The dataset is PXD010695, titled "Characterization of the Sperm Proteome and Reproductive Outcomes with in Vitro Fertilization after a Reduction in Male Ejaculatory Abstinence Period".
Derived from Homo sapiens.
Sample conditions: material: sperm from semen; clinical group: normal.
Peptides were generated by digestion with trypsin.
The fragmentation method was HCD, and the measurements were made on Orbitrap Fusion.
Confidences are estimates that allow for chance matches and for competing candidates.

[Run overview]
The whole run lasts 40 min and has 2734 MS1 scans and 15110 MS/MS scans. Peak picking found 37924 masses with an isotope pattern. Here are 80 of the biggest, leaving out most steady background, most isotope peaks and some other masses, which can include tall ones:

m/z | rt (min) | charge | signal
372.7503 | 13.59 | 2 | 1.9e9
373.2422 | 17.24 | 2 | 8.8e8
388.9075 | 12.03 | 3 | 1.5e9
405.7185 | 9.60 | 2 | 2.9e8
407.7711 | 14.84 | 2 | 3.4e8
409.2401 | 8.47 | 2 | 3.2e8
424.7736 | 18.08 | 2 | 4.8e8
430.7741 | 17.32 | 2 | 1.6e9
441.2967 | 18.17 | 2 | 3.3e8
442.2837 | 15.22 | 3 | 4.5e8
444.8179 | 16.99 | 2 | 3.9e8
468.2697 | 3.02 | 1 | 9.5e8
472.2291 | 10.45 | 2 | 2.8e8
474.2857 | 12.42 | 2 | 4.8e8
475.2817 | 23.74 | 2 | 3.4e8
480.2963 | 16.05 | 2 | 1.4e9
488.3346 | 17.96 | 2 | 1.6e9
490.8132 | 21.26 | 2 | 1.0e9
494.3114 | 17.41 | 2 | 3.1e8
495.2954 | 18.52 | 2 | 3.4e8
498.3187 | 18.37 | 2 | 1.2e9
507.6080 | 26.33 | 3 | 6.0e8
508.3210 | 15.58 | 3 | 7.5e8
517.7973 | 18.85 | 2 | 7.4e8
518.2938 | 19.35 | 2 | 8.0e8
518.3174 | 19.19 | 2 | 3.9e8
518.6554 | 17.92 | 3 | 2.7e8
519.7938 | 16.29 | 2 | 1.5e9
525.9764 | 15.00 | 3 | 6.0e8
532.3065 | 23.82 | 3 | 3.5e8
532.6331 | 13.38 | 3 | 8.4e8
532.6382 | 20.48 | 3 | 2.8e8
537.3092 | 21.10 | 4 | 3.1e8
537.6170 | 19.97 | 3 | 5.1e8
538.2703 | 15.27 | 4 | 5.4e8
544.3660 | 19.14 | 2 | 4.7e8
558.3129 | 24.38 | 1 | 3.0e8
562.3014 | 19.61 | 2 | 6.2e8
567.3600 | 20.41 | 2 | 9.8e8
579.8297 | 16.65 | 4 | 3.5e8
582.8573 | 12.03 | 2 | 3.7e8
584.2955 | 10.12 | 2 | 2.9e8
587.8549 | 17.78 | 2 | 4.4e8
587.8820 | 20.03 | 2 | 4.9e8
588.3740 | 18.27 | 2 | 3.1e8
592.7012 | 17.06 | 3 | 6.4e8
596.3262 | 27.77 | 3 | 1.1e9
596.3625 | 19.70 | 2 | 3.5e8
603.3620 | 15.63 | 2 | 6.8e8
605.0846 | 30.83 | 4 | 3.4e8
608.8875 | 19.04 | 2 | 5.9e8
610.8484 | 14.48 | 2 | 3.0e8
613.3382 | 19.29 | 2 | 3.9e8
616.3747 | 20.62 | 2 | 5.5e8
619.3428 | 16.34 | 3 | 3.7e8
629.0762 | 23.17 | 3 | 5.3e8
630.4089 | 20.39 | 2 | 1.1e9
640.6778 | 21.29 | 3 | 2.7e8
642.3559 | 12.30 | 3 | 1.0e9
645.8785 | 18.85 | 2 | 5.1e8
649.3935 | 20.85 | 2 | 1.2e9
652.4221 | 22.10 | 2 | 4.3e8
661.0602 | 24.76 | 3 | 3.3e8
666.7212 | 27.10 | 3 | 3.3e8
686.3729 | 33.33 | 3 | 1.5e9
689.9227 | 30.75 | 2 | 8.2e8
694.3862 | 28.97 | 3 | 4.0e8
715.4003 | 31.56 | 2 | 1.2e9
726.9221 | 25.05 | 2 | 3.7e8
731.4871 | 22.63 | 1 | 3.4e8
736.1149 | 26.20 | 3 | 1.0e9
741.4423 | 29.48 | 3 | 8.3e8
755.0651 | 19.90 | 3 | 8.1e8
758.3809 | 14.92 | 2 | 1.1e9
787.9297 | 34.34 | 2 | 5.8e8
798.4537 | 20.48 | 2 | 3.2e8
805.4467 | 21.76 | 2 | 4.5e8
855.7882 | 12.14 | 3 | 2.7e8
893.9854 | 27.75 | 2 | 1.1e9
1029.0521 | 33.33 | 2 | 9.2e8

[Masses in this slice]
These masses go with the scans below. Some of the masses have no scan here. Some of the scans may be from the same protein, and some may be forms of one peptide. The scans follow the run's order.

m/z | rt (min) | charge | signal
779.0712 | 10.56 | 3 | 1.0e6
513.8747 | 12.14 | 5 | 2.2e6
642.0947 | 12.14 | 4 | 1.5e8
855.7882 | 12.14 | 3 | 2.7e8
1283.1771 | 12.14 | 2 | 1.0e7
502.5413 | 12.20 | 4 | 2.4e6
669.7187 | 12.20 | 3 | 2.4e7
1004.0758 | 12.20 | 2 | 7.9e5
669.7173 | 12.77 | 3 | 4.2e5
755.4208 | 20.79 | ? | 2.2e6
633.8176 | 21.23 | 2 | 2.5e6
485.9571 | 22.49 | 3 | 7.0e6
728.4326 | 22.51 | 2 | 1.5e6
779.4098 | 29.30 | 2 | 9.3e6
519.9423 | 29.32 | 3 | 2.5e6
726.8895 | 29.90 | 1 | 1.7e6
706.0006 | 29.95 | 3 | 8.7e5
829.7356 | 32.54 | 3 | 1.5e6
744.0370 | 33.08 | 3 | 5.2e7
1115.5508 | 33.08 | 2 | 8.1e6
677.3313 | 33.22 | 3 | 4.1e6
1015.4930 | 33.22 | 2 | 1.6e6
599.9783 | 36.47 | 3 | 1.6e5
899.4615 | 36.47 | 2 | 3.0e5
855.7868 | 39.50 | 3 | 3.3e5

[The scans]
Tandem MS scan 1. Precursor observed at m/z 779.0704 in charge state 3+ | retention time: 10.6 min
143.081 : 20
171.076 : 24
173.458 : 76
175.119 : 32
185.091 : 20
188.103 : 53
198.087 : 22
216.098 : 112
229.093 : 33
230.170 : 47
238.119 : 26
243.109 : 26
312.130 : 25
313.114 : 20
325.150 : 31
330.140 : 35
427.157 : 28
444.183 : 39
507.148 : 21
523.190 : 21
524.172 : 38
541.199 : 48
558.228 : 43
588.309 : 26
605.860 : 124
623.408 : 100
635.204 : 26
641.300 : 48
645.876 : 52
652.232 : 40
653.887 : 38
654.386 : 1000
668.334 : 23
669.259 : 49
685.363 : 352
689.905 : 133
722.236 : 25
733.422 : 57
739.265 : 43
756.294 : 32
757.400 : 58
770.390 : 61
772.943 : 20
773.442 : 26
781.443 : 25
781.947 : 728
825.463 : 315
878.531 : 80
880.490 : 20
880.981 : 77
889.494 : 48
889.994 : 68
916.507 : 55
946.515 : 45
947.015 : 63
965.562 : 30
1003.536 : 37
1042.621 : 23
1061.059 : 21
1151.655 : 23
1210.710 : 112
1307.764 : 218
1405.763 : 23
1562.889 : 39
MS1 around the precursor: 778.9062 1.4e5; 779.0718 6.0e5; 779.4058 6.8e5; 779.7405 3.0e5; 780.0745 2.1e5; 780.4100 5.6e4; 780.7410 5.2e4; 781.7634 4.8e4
Best candidate: NTNNNQSPSAPPAK[+229.1629]PPSTQR - 99%
Source protein: A-kinase anchor protein 4 (AKAP4, Q5JQC9)
Annotated peaks: 654.386 y10^2, 781.947 y13^2, 685.363 y6, 825.463 y14^2, 1307.764 y10, 689.905 y11^2, 605.860 y9^2, 1210.710 y9, 216.098 b2, 623.408 PPAK[+229.1629] internal, 880.981 y15-NH3^2, 889.994 y15^2 isotope, 947.015 y16^2 isotope, 733.422 y12^2, 188.103 a2, 645.876 y10-NH3^2, 669.259 b6-NH3, 541.199 b5-NH3, 889.494 y15^2, 230.170 intact tag, 946.515 y16^2, 558.228 b5, 1562.889 y13, 444.183 b4, 1003.536 y17^2, 330.140 b3, 229.093 NN internal, 756.294 b7-NH3, 175.119 y1, 427.157 b4-NH3, 588.309 y5, 773.442 y13-H2O^2 isotope, 243.109 NQ internal, 312.130 b3-H2O, 668.334 y6-NH3, 1042.621 y7, 198.087 b2-H2O, 880.490 y15-H2O^2, 313.114 b3-NH3, 772.943 y13-H2O^2, 185.091 SP internal

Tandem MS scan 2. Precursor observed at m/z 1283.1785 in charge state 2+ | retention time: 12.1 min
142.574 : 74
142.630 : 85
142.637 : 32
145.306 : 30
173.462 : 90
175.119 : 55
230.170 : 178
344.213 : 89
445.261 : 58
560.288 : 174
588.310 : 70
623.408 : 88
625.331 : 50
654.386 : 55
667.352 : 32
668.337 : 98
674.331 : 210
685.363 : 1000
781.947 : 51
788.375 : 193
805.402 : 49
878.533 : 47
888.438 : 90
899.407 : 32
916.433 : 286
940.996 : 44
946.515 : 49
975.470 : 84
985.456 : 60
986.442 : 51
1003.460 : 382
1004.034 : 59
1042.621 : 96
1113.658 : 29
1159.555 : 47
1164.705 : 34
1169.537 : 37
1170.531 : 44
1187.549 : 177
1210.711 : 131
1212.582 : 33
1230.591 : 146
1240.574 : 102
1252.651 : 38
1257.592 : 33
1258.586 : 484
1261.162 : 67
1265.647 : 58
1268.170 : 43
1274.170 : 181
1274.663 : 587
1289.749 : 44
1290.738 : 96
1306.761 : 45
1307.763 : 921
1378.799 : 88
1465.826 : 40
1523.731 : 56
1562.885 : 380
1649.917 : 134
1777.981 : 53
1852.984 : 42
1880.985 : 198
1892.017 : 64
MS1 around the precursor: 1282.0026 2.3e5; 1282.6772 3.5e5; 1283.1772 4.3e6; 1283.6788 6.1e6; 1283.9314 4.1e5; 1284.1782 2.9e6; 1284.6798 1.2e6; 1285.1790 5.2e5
Relative to scan 1, the neutral mass is about 230.15 Da heavier. Shared peaks include that scan's y6, y7, y9, y10, y10^2, y13, y13^2 and y16^2. Shifted by that mass: scan 1's b3 to 560.288, b4 to 674.331, b5 to 788.375.
Best candidate: [+229.1629]-NTN[+0.9840]NNQSPSAPPAK[+229.1629]PPSTQR - 85%; or [+229.1629]-NTNN[+0.9840]NQSPSAPPAK[+229.1629]PPSTQR - 15%
Source protein: A-kinase anchor protein 4 (AKAP4, Q5JQC9)
Annotated peaks (best match): 685.363 y6, 1307.763 y10, 1274.663 prec-NH3^2, 1258.586 b10, 1003.460 b7, 1562.885 y13, 916.433 b6, 674.331 b4, 1880.985 b14, 788.375 b5, 1274.170 prec-H2O^2, 230.170 intact tag, 1187.549 b9, 560.288 b3, 1230.591 a10, 1649.917 y14, 1210.711 y9, 1240.574 b10-H2O, 668.337 y6-NH3, 1042.621 y7, 1290.738 y10-NH3, 888.438 a6, 344.213 b1, 623.408 PPAK[+229.1629] internal, 1378.799 y11, 975.470 a7, 588.310 y5, 1892.017 y16, 985.456 b7-H2O, 445.261 b2, 1523.731 b13, 654.386 y10^2, 175.119 y1, 1777.981 y15, 781.947 y13^2, 986.442 b7-NH3, 946.515 y16^2, 1159.555 a9, 1170.531 b9-NH3, 1289.749 y10-H2O, 940.996 b14^2, 1852.984 a14, 1465.826 y12, 1169.537 b9-H2O, 899.407 b6-NH3, 667.352 y6-H2O, 1113.658 y8

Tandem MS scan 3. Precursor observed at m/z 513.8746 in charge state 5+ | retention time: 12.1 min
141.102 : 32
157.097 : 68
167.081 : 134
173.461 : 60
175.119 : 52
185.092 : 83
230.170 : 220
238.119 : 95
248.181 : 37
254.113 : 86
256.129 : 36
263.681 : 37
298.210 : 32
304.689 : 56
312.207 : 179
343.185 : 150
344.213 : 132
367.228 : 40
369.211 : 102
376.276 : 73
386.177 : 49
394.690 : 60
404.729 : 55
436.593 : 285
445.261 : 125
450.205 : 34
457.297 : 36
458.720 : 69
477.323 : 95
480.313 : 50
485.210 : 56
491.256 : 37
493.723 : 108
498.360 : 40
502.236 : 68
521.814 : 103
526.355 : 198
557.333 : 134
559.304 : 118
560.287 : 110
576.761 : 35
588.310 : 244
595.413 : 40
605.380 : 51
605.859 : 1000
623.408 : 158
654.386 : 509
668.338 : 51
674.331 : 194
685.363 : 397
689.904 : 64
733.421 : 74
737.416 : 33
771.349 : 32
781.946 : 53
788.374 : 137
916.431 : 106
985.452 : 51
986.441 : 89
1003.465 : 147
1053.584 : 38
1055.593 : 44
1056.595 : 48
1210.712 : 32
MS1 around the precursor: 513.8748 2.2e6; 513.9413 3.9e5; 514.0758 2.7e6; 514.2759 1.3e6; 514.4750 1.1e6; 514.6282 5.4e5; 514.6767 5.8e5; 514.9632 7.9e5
Best candidate: [+229.1629]-NTN[+0.9840]NNQSPSAPPAK[+229.1629]PPSTQR - 50%; or [+229.1629]-NTNN[+0.9840]NQSPSAPPAK[+229.1629]PPSTQR - 45%
Source protein: A-kinase anchor protein 4 (AKAP4, Q5JQC9)
Annotated peaks (best match): 605.859 y9^2, 654.386 y10^2, 685.363 y6, 436.593 y10^3, 588.310 y5, 230.170 intact tag, 526.355 PAK[+229.1629] internal, 674.331 b4, 623.408 PPAK[+229.1629] internal, 343.185 y6^2, 1003.465 b7, 788.374 b5, 557.333 y8^2, 167.081 SP-H2O internal, 344.213 b1, 445.261 b2, 560.287 b3, 916.431 b6, 521.814 y7^2, 238.119 PSA-H2O internal, 986.441 b7-NH3, 185.092 SP internal, 733.421 y12^2, 157.097 SP-CO internal, 689.904 y11^2, 781.946 y13^2, 175.119 y1, 985.452 b7-H2O, 668.338 y6-NH3, 491.256 y4, 256.129 PSA internal, 771.349 b5-NH3, 1210.712 y9

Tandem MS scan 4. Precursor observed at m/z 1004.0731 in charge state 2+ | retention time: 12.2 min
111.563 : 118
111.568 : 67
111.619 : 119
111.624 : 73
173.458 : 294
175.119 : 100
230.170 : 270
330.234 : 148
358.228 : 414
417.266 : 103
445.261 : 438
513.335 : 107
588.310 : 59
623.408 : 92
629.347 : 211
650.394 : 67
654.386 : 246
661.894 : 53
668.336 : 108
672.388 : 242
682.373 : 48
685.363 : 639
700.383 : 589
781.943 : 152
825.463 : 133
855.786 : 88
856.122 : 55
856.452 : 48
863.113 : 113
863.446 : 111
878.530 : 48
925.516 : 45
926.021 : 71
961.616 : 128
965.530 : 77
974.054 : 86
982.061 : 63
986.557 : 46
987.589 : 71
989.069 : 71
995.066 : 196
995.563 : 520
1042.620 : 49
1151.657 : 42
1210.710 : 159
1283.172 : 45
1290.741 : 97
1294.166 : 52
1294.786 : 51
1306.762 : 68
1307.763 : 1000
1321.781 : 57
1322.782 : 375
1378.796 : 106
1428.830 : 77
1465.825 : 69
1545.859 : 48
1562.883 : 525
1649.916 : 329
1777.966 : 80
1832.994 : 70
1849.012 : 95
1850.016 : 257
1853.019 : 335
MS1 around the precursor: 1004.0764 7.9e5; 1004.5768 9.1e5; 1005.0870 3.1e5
Relative to scan 1, the neutral mass is about 328.06 Da lighter. The peaks in common include scan 1's y6, y7, y9, y10, y10^2, y13, y13^2 and y14^2.
Best candidate: [+229.1629]-QSPSAPPAK[+229.1629]PPSTQR - 99%
Source protein: A-kinase anchor protein 4 (AKAP4, Q5JQC9)
Annotated peaks: 1307.763 y10, 685.363 y6, 700.383 b5, 1562.883 y13, 995.563 prec-NH3^2, 445.261 b2, 358.228 b1, 1322.782 b9, 1649.916 y14, 230.170 intact tag, 654.386 y10^2, 672.388 a5, 629.347 b4, 995.066 prec-H2O^2, 1210.710 y9, 781.943 y13^2, 330.234 a1, 825.463 y14^2, 668.336 y6-NH3, 1378.796 y11, 417.266 a2, 175.119 y1, 1290.741 y10-NH3, 623.408 PPAK[+229.1629] internal, 965.530 b8, 1465.825 y12, 588.310 y5, 661.894 b9^2, 1294.786 a9, 1042.620 y7, 1545.859 y13-NH3, 682.373 b5-H2O

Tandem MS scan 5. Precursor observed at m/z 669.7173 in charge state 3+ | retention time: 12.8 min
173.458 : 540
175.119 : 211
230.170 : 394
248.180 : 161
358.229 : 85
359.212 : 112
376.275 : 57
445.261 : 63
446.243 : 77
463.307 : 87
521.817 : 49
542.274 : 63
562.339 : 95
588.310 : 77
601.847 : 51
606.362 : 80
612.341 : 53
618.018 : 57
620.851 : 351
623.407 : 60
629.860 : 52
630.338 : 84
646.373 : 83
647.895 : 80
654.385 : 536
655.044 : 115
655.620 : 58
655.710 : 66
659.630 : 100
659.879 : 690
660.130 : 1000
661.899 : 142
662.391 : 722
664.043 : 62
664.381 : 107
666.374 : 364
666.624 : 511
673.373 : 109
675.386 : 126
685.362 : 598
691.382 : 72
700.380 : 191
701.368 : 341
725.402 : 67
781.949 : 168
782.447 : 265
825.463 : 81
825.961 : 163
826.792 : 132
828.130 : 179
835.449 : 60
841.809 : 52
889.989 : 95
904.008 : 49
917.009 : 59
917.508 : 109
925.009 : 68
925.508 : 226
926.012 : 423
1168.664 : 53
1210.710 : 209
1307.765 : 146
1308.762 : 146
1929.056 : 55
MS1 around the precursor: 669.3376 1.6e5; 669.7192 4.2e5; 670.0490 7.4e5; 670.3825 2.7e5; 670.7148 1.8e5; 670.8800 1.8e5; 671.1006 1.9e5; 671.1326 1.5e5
Same neutral mass as scan 4, at another charge. Shared peaks include scan 4's y1, y5, y6, y9, y10, y10^2, y13^2 and y14^2.
Best candidate: [+229.1629]-QSPSAPPAK[+229.1629]PPSTQR - 99%
Source protein: A-kinase anchor protein 4 (AKAP4, Q5JQC9)
Annotated peaks: 685.362 y6, 654.385 y10^2, 230.170 intact tag, 782.447 y13^2 isotope, 175.119 y1, 1210.710 y9, 700.380 b5, 781.949 y13^2, 1308.762 y10 isotope, 1307.765 y10, 661.899 b9^2, 917.508 b14^2 isotope, 664.381 prec-NH3^3 isotope, 358.229 b1, 825.463 y14^2, 588.310 y5, 445.261 b2, 664.043 prec-NH3^3, 623.407 PPAK[+229.1629] internal, 917.009 b14^2, 521.817 y7^2

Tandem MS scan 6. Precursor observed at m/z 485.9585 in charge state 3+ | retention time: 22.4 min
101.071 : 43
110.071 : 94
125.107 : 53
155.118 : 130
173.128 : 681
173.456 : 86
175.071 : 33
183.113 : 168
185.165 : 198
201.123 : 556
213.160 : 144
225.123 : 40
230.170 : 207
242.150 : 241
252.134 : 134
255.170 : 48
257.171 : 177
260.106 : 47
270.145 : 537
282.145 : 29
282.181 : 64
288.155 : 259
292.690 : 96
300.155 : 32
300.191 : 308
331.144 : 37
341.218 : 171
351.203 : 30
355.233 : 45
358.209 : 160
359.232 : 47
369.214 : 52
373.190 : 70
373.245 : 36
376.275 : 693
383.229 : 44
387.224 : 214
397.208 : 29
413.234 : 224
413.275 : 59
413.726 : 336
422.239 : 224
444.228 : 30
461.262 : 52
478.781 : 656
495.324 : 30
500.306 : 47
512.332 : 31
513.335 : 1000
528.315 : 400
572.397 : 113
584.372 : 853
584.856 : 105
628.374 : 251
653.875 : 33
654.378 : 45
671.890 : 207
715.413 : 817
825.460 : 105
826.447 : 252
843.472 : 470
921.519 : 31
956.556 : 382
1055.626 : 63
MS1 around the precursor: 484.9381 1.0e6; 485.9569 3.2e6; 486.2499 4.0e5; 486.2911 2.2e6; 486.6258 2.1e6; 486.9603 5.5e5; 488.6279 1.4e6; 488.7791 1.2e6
Best candidate: LSSLVIQMAHK[+229.1629] - 99%
Source protein: A-kinase anchor protein 4 (AKAP4, Q5JQC9)
Annotated peaks: 513.335 y2, 584.372 y3, 715.413 y4, 376.275 y1, 173.128 a2, 478.781 y6^2, 201.123 b2, 270.145 b3-H2O, 843.472 y5, 528.315 y7^2, 956.556 y6, 413.726 y5-NH3^2, 300.191 SLV internal, 288.155 b3, 826.447 y5-NH3, 628.374 y9^2, 242.150 IQ internal, 422.239 y5^2, 387.224 SSLV internal, 230.170 intact tag, 671.890 y10^2, 185.165 LV-CO internal, 257.171 y2^2, 341.218 VIQ internal, 183.113 b2-H2O, 358.209 y4^2, 213.160 LV internal, 584.856 y8^2, 292.690 y3^2, 110.071 immonium H, 373.190 IQM internal, 282.181 SLV-H2O internal, 1055.626 y7, 413.275 SLVI internal, 500.306 b5, 260.106 QM internal, 383.229 b4-H2O, 101.071 immonium Q, 331.144 QMA internal, 175.071 SS internal, 444.228 IQMA internal, 495.324 y2-H2O

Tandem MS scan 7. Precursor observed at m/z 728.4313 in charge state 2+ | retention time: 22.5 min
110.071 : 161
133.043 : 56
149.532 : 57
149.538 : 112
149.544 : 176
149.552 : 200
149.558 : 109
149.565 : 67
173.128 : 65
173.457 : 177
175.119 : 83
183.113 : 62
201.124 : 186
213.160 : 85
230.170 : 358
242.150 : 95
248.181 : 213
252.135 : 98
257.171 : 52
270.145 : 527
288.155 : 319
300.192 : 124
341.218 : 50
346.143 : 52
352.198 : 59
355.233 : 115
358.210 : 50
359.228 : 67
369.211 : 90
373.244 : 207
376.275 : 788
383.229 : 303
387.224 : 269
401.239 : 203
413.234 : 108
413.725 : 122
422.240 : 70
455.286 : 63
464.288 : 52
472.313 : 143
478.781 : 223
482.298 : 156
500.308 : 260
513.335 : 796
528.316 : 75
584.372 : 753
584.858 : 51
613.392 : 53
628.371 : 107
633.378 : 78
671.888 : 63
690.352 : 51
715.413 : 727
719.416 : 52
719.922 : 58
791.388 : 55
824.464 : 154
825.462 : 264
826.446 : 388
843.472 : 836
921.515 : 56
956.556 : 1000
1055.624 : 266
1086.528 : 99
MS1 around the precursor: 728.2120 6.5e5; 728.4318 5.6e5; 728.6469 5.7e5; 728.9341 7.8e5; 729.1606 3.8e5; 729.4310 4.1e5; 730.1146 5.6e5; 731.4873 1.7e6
The same neutral mass as scan 6, at another charge and at about the same time. The peaks in common include scan 6's y5^2, y6, y6^2, y7, y7^2, y8^2, y9^2 and y10^2.
Best candidate: LSSLVIQMAHK[+229.1629] - 99%
Source protein: A-kinase anchor protein 4 (AKAP4, Q5JQC9)
Annotated peaks: 956.556 y6, 843.472 y5, 513.335 y2, 376.275 y1, 584.372 y3, 715.413 y4, 270.145 b3-H2O, 826.446 y5-NH3, 230.170 intact tag, 288.155 b3, 383.229 b4-H2O, 387.224 SSLV internal, 1055.624 y7, 500.308 b5, 478.781 y6^2, 373.244 a4, 401.239 b4, 201.124 b2, 110.071 immonium H, 482.298 b5-H2O, 472.313 a5, 300.192 SLV internal, 413.725 y5-NH3^2, 628.371 y9^2, 242.150 IQ internal, 213.160 LV internal, 528.316 y7^2, 422.240 y5^2, 173.128 a2, 671.888 y10^2, 183.113 b2-H2O, 719.922 prec-NH3^2, 613.392 b6, 584.858 y8^2, 341.218 VIQ internal

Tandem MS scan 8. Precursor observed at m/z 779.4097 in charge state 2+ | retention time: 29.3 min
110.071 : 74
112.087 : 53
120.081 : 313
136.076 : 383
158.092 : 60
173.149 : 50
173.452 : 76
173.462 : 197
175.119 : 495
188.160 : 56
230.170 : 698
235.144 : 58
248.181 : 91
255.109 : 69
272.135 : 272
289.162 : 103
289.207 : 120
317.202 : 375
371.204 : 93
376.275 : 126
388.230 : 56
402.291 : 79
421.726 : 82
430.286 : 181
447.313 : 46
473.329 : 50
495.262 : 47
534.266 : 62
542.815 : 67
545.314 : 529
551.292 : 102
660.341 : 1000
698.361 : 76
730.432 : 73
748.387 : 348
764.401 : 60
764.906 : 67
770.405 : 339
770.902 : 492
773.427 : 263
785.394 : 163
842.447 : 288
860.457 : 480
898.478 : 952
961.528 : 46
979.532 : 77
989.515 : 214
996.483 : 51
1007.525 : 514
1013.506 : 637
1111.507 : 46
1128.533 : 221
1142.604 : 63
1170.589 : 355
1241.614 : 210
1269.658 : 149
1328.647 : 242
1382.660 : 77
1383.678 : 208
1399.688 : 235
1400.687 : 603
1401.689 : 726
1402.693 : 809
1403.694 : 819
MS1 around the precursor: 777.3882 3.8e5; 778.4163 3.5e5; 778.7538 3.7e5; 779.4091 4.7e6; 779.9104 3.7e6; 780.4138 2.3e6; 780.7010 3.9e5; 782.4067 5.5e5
Best candidate: [+229.1629]-SIDDLSFYVNR - 99%
Source protein: A-kinase anchor protein 4 (AKAP4, Q5JQC9)
Annotated peaks: 660.341 b4, 898.478 y7, 230.170 intact tag, 1013.506 y8, 545.314 b3, 1007.525 b7, 175.119 y1, 770.902 prec-NH3^2, 860.457 b6, 136.076 immonium Y, 317.202 b1, 1170.589 b8, 770.405 prec-H2O^2, 120.081 immonium F, 842.447 b6-H2O, 272.135 y2-NH3, 773.427 b5, 1128.533 y9, 989.515 b7-H2O, 1241.614 y10, 430.286 b2, 785.394 y6, 1269.658 b9, 289.207 a1, 289.162 y2, 551.292 y4, 371.204 y3-NH3, 402.291 a2, 979.532 a7, 698.361 y5, 534.266 y4-NH3, 158.092 y1-NH3, 388.230 y3, 112.087 immonium R-NH3, 996.483 y8-NH3, 1111.507 y9-NH3

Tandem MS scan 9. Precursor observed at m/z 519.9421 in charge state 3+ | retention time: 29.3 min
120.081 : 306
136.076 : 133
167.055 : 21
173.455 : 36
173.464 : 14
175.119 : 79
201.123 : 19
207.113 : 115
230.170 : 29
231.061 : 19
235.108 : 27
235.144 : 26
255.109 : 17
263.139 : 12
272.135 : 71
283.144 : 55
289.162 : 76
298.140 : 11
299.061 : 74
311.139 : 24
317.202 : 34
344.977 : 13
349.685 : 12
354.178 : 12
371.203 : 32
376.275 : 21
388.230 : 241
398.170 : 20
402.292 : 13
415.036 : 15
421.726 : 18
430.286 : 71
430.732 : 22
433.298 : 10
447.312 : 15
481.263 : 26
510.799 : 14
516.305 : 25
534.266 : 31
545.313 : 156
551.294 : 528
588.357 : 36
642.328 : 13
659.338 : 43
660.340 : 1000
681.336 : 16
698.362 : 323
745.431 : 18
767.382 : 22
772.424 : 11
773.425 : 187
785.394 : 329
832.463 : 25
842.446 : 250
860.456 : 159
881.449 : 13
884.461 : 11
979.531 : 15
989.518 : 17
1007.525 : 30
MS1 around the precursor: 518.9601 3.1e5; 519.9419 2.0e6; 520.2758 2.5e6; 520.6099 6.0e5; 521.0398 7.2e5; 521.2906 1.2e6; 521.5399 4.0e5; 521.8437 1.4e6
The same neutral mass as scan 8, at another charge and at about the same time. Shared peaks include scan 8's b6, b7, y1, y2, y3, y4, y5 and y6.
Best candidate: [+229.1629]-SIDDLSFYVNR - 99%
Source protein: A-kinase anchor protein 4 (AKAP4, Q5JQC9)
Annotated peaks: 660.340 b4, 551.294 y4, 785.394 y6, 698.362 y5, 120.081 immonium F, 842.446 b6-H2O, 388.230 y3, 773.425 b5, 860.456 b6, 545.313 b3, 136.076 immonium Y, 207.113 SF-CO internal, 175.119 y1, 289.162 y2, 272.135 y2-NH3, 430.286 b2, 283.144 FY-CO internal, 317.202 b1, 371.203 y3-NH3, 534.266 y4-NH3, 1007.525 b7, 230.170 intact tag, 235.108 SF internal, 235.144 YV-CO internal, 832.463 a6, 311.139 FY internal, 767.382 y6-H2O, 398.170 SFY internal, 201.123 LS internal, 231.061 DD internal, 745.431 a5, 989.518 b7-H2O, 681.336 y5-NH3, 979.531 a7, 642.328 b4-H2O, 881.449 y7-NH3, 402.292 a2, 263.139 YV internal, 349.685 y5^2

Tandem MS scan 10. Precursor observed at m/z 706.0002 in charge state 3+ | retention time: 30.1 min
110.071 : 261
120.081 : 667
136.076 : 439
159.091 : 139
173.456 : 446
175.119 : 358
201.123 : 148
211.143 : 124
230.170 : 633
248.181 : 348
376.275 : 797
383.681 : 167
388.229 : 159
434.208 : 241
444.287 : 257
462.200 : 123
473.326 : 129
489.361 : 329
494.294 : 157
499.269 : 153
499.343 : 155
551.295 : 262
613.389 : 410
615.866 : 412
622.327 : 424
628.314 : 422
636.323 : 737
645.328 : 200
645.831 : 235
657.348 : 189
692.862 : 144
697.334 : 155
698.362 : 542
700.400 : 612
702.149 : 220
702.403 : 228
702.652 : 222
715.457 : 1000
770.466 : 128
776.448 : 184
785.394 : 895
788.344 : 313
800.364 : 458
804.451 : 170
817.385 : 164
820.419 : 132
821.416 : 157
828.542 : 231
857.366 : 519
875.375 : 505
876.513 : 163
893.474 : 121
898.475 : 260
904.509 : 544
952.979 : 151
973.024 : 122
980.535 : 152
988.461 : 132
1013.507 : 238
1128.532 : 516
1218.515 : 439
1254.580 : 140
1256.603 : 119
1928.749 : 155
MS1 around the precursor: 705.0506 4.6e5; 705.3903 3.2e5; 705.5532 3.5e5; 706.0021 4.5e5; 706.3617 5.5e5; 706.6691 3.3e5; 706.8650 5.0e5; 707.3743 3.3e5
Against scan 8, the neutral mass is about 558.17 Da heavier. The peaks in common include scan 8's y1, y3, y4, y5, y6, y7, y8 and y9. Shifted by that mass: that scan's b1 to 875.375 (b6 here), b2 to 988.461 (b7 here), b4 to 1218.515 (b9 here).
Best candidate: [+229.1629]-PDGEC[+57.0215]SIDDLSFYVNR - 99%
Source protein: A-kinase anchor protein 4 (AKAP4, Q5JQC9)
Annotated peaks: 785.394 y6, 120.081 immonium F, 230.170 intact tag, 698.362 y5, 857.366 b6-H2O, 1128.532 y9, 875.375 b6, 800.364 y13-H2O^2, 136.076 immonium Y, 1218.515 b9, 628.314 b4, 175.119 y1, 788.344 b5, 551.295 y4, 898.475 y7, 1013.507 y8, 388.229 y3, 499.269 b3, 988.461 b7

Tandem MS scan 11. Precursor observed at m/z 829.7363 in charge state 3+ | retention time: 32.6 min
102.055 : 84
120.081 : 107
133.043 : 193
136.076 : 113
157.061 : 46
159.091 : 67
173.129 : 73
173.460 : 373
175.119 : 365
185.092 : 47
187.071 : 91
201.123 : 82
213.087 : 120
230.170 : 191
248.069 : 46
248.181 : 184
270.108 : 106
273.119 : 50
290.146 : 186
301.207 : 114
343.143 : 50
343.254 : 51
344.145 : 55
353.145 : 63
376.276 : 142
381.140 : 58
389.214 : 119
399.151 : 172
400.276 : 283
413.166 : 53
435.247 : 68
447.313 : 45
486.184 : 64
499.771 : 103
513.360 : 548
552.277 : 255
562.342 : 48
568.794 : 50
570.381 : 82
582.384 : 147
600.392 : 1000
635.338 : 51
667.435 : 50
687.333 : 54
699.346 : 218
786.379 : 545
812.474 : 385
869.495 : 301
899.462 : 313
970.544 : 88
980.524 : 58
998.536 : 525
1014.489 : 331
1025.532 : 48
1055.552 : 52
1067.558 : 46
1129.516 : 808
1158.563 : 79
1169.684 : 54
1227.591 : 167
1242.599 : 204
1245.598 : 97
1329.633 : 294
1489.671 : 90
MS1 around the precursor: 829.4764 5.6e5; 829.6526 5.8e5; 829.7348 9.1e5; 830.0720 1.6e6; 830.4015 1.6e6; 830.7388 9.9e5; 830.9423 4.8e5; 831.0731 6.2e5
Best candidate: [+229.1629]-AVISPDGEC[+57.0215]SIDDLSFYVN[+0.9840]R - 99%
Source protein: A-kinase anchor protein 4 (AKAP4, Q5JQC9)
Annotated peaks: 600.392 b4, 1129.516 y9, 513.360 b3, 786.379 y6, 998.536 b8, 812.474 b6, 175.119 y1, 1014.489 y8, 899.462 y7, 869.495 b7, 1329.633 y11, 400.276 b2, 552.277 y4, 699.346 y5, 1242.599 y10, 133.043 immonium C(cam), 230.170 intact tag, 290.146 y2, 399.151 PDGE internal, 1227.591 b10-H2O, 582.384 b4-H2O, 213.087 PD internal, 389.214 y3, 301.207 b1, 136.076 immonium Y, 120.081 immonium F, 270.108 PDG internal, 1245.598 b10, 187.071 GE internal, 1489.671 y12, 970.544 a8, 102.055 immonium E, 201.123 IS internal, 1158.563 b9, 173.129 IS-CO internal, 980.524 b8-H2O, 344.145 IDD internal, 273.119 y2-NH3, 185.092 SP internal, 248.069 C[+57.0215]S internal

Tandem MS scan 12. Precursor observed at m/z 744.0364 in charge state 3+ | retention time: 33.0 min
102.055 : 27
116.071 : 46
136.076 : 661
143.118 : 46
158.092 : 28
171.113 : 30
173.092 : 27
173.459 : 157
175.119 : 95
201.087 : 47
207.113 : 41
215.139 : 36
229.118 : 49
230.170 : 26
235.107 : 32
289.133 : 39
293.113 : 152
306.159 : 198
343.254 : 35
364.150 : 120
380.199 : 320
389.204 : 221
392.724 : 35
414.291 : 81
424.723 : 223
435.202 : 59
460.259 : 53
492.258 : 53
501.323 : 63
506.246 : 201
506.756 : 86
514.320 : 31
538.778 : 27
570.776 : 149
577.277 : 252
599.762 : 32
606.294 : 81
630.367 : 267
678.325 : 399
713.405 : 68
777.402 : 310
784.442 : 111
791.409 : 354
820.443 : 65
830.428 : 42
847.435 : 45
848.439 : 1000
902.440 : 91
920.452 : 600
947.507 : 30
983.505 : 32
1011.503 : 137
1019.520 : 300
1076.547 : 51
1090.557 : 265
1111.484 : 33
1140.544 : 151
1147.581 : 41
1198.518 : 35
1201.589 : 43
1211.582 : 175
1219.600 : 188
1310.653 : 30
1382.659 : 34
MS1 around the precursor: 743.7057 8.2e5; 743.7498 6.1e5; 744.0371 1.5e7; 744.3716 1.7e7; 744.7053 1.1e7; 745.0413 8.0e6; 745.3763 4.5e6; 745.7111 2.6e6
Best candidate: [+229.1629]-IASEM[+15.9949]AYEAVELTAAEMR - 99%
Source protein: A-kinase anchor protein 4 (AKAP4, Q5JQC9)
Annotated peaks: 848.439 b6, 136.076 immonium Y, 920.452 y8, 678.325 y6, 791.409 y7, 777.402 b5, 1019.520 y9, 630.367 b4, 1090.557 y10, 577.277 y5, 306.159 y2, 1219.600 y11, 1211.582 b9, 293.113 YE internal, 1140.544 b8, 1011.503 b7, 364.150 AYE internal, 784.442 b6-CH4SO, 175.119 y1, 902.440 y8-H2O, 414.291 b2, 713.405 b5-CH4SO, 820.443 a6, 501.323 b3, 435.202 y3, 1076.547 b8-CH4SO, 229.118 VE internal, 201.087 EA internal, 143.118 AV-CO internal, 1201.589 y11-H2O, 830.428 b6-H2O, 207.113 AY-CO internal, 1147.581 b9-CH4SO, 289.133 y2-NH3, 215.139 LT internal, 343.254 b1, 1382.659 y12, 983.505 a7, 235.107 AY internal, 171.113 AV internal, 947.507 b7-CH4SO, 1310.653 b10, 158.092 y1-NH3, 173.092 TA internal, 102.055 immonium E, 230.170 intact tag

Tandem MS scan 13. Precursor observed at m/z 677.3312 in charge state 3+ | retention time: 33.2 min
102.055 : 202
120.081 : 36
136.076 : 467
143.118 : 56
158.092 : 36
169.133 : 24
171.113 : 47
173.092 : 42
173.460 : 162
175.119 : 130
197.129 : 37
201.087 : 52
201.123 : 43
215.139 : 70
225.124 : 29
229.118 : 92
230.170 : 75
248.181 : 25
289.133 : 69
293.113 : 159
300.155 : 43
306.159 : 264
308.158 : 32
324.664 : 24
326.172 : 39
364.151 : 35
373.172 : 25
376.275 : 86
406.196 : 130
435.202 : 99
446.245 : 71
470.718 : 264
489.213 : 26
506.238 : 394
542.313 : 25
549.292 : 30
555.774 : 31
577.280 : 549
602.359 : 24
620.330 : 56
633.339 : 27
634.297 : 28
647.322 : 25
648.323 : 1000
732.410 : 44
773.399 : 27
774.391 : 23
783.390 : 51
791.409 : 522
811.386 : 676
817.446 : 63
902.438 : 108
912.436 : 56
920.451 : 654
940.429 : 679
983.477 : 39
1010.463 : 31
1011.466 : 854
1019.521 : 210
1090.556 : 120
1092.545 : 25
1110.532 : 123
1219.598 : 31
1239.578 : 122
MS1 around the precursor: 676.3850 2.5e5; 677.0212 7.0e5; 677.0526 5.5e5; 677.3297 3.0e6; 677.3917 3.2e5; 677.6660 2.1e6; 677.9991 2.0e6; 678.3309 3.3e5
Relative to scan 12, the neutral mass is about 200.12 Da lighter. Shared peaks include scan 12's y1, y2, y3, y7, y8, y9, y10 and y11. Moved by the same mass: that scan's b5 to 577.280 (b3 here), b6 to 648.323 (b4 here), b7 to 811.386 (b5 here), b8 to 940.429 (b6 here), b9 to 1011.466 (b7 here).
Best candidate: [+229.1629]-SEMAYEAVELTAAEMR - 99%
Source protein: A-kinase anchor protein 4 (AKAP4, Q5JQC9)
Annotated peaks: 648.323 b4, 1011.466 b7, 940.429 b6, 811.386 b5, 920.451 y8, 577.280 b3, 791.409 y7, 136.076 immonium Y, 506.238 y4, 306.159 y2, 1019.521 y9, 102.055 immonium E, 293.113 YE internal, 175.119 y1, 1110.532 b8, 1239.578 b9, 1090.556 y10, 902.438 y8-H2O, 435.202 y3, 229.118 VE internal, 230.170 intact tag, 446.245 b2, 215.139 LT internal, 289.133 y2-NH3, 143.118 AV-CO internal, 620.330 a4, 912.436 a6, 201.087 EA internal, 783.390 a5, 171.113 AV internal, 201.123 VE-CO internal, 300.155 EAV internal, 173.092 TA internal, 983.477 a7, 197.129 LT-H2O internal, 158.092 y1-NH3, 364.151 AYE internal, 1219.598 y11, 549.292 a3, 773.399 y7-H2O, 489.213 y4-NH3, 373.172 TAAE internal

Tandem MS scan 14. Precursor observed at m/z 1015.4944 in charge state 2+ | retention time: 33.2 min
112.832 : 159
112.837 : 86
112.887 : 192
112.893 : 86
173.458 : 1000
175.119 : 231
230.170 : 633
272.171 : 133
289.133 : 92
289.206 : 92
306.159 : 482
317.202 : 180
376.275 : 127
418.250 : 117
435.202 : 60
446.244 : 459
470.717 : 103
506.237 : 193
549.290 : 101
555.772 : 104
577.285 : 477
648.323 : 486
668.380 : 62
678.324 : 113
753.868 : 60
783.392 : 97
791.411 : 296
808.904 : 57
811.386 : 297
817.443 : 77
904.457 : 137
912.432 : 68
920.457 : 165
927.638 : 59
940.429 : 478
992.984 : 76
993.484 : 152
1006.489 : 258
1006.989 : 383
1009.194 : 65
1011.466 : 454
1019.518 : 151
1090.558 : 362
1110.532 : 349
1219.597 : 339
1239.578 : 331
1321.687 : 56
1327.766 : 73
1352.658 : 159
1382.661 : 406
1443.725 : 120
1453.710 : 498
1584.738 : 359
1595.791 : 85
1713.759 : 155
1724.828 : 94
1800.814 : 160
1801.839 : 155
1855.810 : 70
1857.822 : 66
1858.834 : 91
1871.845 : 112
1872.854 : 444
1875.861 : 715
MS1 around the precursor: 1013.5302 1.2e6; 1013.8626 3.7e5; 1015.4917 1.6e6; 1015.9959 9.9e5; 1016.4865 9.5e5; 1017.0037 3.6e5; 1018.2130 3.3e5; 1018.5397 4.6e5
Same neutral mass as scan 13, in a different charge state and at about the same time. The peaks in common include that scan's y2, y3, y4, y7, y8, y9, y10 and y11.
Best candidate: [+229.1629]-SEMAYEAVELTAAEMR - 99%
Source protein: A-kinase anchor protein 4 (AKAP4, Q5JQC9)
Annotated peaks: 230.170 intact tag, 1453.710 b11, 648.323 b4, 306.159 y2, 940.429 b6, 577.285 b3, 446.244 b2, 1011.466 b7, 1382.661 y12, 1006.989 prec-H2O^2 isotope, 1090.558 y10, 1584.738 y14, 1110.532 b8, 1219.597 y11, 1239.578 b9, 811.386 b5, 791.411 y7, 1006.489 prec-H2O^2, 175.119 y1, 506.237 y4, 317.202 b1, 920.457 y8, 1352.658 b10, 1019.518 y9, 418.250 a2, 678.324 y6, 549.290 a3, 783.392 a5, 1724.828 b14, 289.133 y2-NH3, 289.206 a1, 1595.791 b13, 912.432 a6, 435.202 y3

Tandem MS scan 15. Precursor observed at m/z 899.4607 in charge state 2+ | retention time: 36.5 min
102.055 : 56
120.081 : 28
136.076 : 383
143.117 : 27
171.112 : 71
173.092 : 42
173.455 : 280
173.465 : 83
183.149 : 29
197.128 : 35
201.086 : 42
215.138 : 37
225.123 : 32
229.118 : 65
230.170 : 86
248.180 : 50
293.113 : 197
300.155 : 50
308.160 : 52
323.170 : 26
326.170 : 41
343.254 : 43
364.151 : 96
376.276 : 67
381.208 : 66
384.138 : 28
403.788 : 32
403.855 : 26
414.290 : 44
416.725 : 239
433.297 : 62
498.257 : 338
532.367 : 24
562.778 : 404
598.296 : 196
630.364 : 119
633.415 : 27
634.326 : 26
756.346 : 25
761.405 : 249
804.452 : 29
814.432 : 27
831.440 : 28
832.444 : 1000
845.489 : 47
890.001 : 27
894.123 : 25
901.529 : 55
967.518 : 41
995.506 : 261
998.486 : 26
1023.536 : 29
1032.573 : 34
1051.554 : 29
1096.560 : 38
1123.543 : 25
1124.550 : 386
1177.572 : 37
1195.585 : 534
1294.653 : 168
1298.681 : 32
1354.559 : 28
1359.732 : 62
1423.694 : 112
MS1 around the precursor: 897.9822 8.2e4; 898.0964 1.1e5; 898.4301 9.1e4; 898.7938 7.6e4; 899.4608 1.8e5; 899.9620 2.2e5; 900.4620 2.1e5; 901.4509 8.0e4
Against scan 12, this peptide measures about 432.18 Da lighter. Recurring here: scan 12's b1, b2 and b4.
Best candidate: [+229.1629]-IASEMAYEAVELTAA - 99%
Source protein: A-kinase anchor protein 4 (AKAP4, Q5JQC9)
Annotated peaks: 832.444 b6, 1195.585 b9, 1124.550 b8, 136.076 immonium Y, 995.506 b7, 761.405 b5, 293.113 YE internal, 1294.653 b10, 630.364 b4, 1423.694 b11, 364.151 AYE internal, 230.170 intact tag, 171.112 AV internal, 229.118 VE internal, 102.055 immonium E, 300.155 EAV internal, 414.290 b2, 343.254 b1, 201.086 EA internal, 173.092 TA internal, 1096.560 a8, 1177.572 b9-H2O, 215.138 LT internal, 197.128 LT-H2O internal, 804.452 a6, 143.117 AV-CO internal, 814.432 b6-H2O

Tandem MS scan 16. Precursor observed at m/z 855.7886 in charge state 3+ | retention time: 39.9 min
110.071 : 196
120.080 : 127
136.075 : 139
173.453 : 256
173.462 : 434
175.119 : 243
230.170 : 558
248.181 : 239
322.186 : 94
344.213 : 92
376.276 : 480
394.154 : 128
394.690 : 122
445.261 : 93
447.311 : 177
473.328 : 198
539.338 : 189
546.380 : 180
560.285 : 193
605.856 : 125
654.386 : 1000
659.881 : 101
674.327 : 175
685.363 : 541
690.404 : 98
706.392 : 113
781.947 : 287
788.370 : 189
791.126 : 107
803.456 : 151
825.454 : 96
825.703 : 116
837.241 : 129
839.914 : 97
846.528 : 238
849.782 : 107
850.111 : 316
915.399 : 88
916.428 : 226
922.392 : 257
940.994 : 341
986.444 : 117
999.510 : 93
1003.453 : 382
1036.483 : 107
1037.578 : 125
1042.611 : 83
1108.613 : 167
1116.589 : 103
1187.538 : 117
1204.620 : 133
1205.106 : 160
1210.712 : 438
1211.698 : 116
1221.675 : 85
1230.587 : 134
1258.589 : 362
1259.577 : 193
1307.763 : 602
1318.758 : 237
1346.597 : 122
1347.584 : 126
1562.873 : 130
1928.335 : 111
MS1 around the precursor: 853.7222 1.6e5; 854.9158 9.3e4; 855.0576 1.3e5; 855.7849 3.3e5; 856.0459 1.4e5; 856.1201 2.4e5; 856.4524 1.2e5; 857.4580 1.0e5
Same neutral mass as scan 2, in a different charge state, but 28 min later. The peaks in common include scan 2's y1, y6, y7, y9, y10, y10^2, y13 and y13^2.
Best candidate: [+229.1629]-NTN[+0.9840]NNQSPSAPPAK[+229.1629]PPSTQR - 95%
Source protein: A-kinase anchor protein 4 (AKAP4, Q5JQC9)
Annotated peaks: 654.386 y10^2, 1307.763 y10, 230.170 intact tag, 685.363 y6, 1210.712 y9, 1003.453 b7, 1258.589 b10, 940.994 b14^2, 850.111 prec-NH3^3, 781.947 y13^2, 175.119 y1, 916.428 b6, 560.285 b3, 788.370 b5, 674.327 b4, 1230.587 a10, 1562.873 y13, 605.856 y9^2, 986.444 b7-NH3, 1187.538 b9, 849.782 prec-H2O^3, 825.454 y14^2, 445.261 b2, 344.213 b1, 1042.611 y7

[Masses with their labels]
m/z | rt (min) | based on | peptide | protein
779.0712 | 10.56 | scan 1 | NTNNNQSPSAPPAK[+229.1629]PPSTQR | AKAP4
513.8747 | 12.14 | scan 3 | [+229.1629]-NTN[+0.9840]NNQSPSAPPAK[+229.1629]PPSTQR (site uncertain) | AKAP4
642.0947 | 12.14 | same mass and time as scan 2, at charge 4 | [+229.1629]-NTN[+0.9840]NNQSPSAPPAK[+229.1629]PPSTQR (site uncertain) | AKAP4
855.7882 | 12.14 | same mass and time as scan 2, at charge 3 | [+229.1629]-NTN[+0.9840]NNQSPSAPPAK[+229.1629]PPSTQR (site uncertain) | AKAP4
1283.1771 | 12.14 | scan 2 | [+229.1629]-NTN[+0.9840]NNQSPSAPPAK[+229.1629]PPSTQR (site uncertain) | AKAP4
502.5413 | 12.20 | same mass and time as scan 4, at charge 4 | [+229.1629]-QSPSAPPAK[+229.1629]PPSTQR | AKAP4
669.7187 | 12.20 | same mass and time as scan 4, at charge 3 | [+229.1629]-QSPSAPPAK[+229.1629]PPSTQR | AKAP4
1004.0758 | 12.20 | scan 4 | [+229.1629]-QSPSAPPAK[+229.1629]PPSTQR | AKAP4
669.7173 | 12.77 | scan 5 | [+229.1629]-QSPSAPPAK[+229.1629]PPSTQR | AKAP4
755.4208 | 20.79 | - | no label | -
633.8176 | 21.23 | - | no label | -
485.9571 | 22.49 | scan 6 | LSSLVIQMAHK[+229.1629] | AKAP4
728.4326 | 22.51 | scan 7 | LSSLVIQMAHK[+229.1629] | AKAP4
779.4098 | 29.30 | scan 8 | [+229.1629]-SIDDLSFYVNR | AKAP4
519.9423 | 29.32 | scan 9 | [+229.1629]-SIDDLSFYVNR | AKAP4
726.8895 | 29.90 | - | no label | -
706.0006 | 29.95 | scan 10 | [+229.1629]-PDGEC[+57.0215]SIDDLSFYVNR | AKAP4
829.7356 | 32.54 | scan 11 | [+229.1629]-AVISPDGEC[+57.0215]SIDDLSFYVN[+0.9840]R | AKAP4
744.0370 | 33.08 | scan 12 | [+229.1629]-IASEM[+15.9949]AYEAVELTAAEMR | AKAP4
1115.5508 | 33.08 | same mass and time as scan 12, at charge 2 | [+229.1629]-IASEM[+15.9949]AYEAVELTAAEMR | AKAP4
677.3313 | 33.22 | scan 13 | [+229.1629]-SEMAYEAVELTAAEMR | AKAP4
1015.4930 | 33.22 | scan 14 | [+229.1629]-SEMAYEAVELTAAEMR | AKAP4
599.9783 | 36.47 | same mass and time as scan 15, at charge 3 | [+229.1629]-IASEMAYEAVELTAA | AKAP4
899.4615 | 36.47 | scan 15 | [+229.1629]-IASEMAYEAVELTAA | AKAP4
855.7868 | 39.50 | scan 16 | [+229.1629]-NTN[+0.9840]NNQSPSAPPAK[+229.1629]PPSTQR | AKAP4

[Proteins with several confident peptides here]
- Scans 1, 2, 3, 4, 5, 6, 7, 8, 9, 10, 11, 12, 13, 14, 15 and 16: 9 peptides of A-kinase anchor protein 4 (AKAP4, Q5JQC9). These scans cover residues 184-234 and 270-287 of its 854 residues.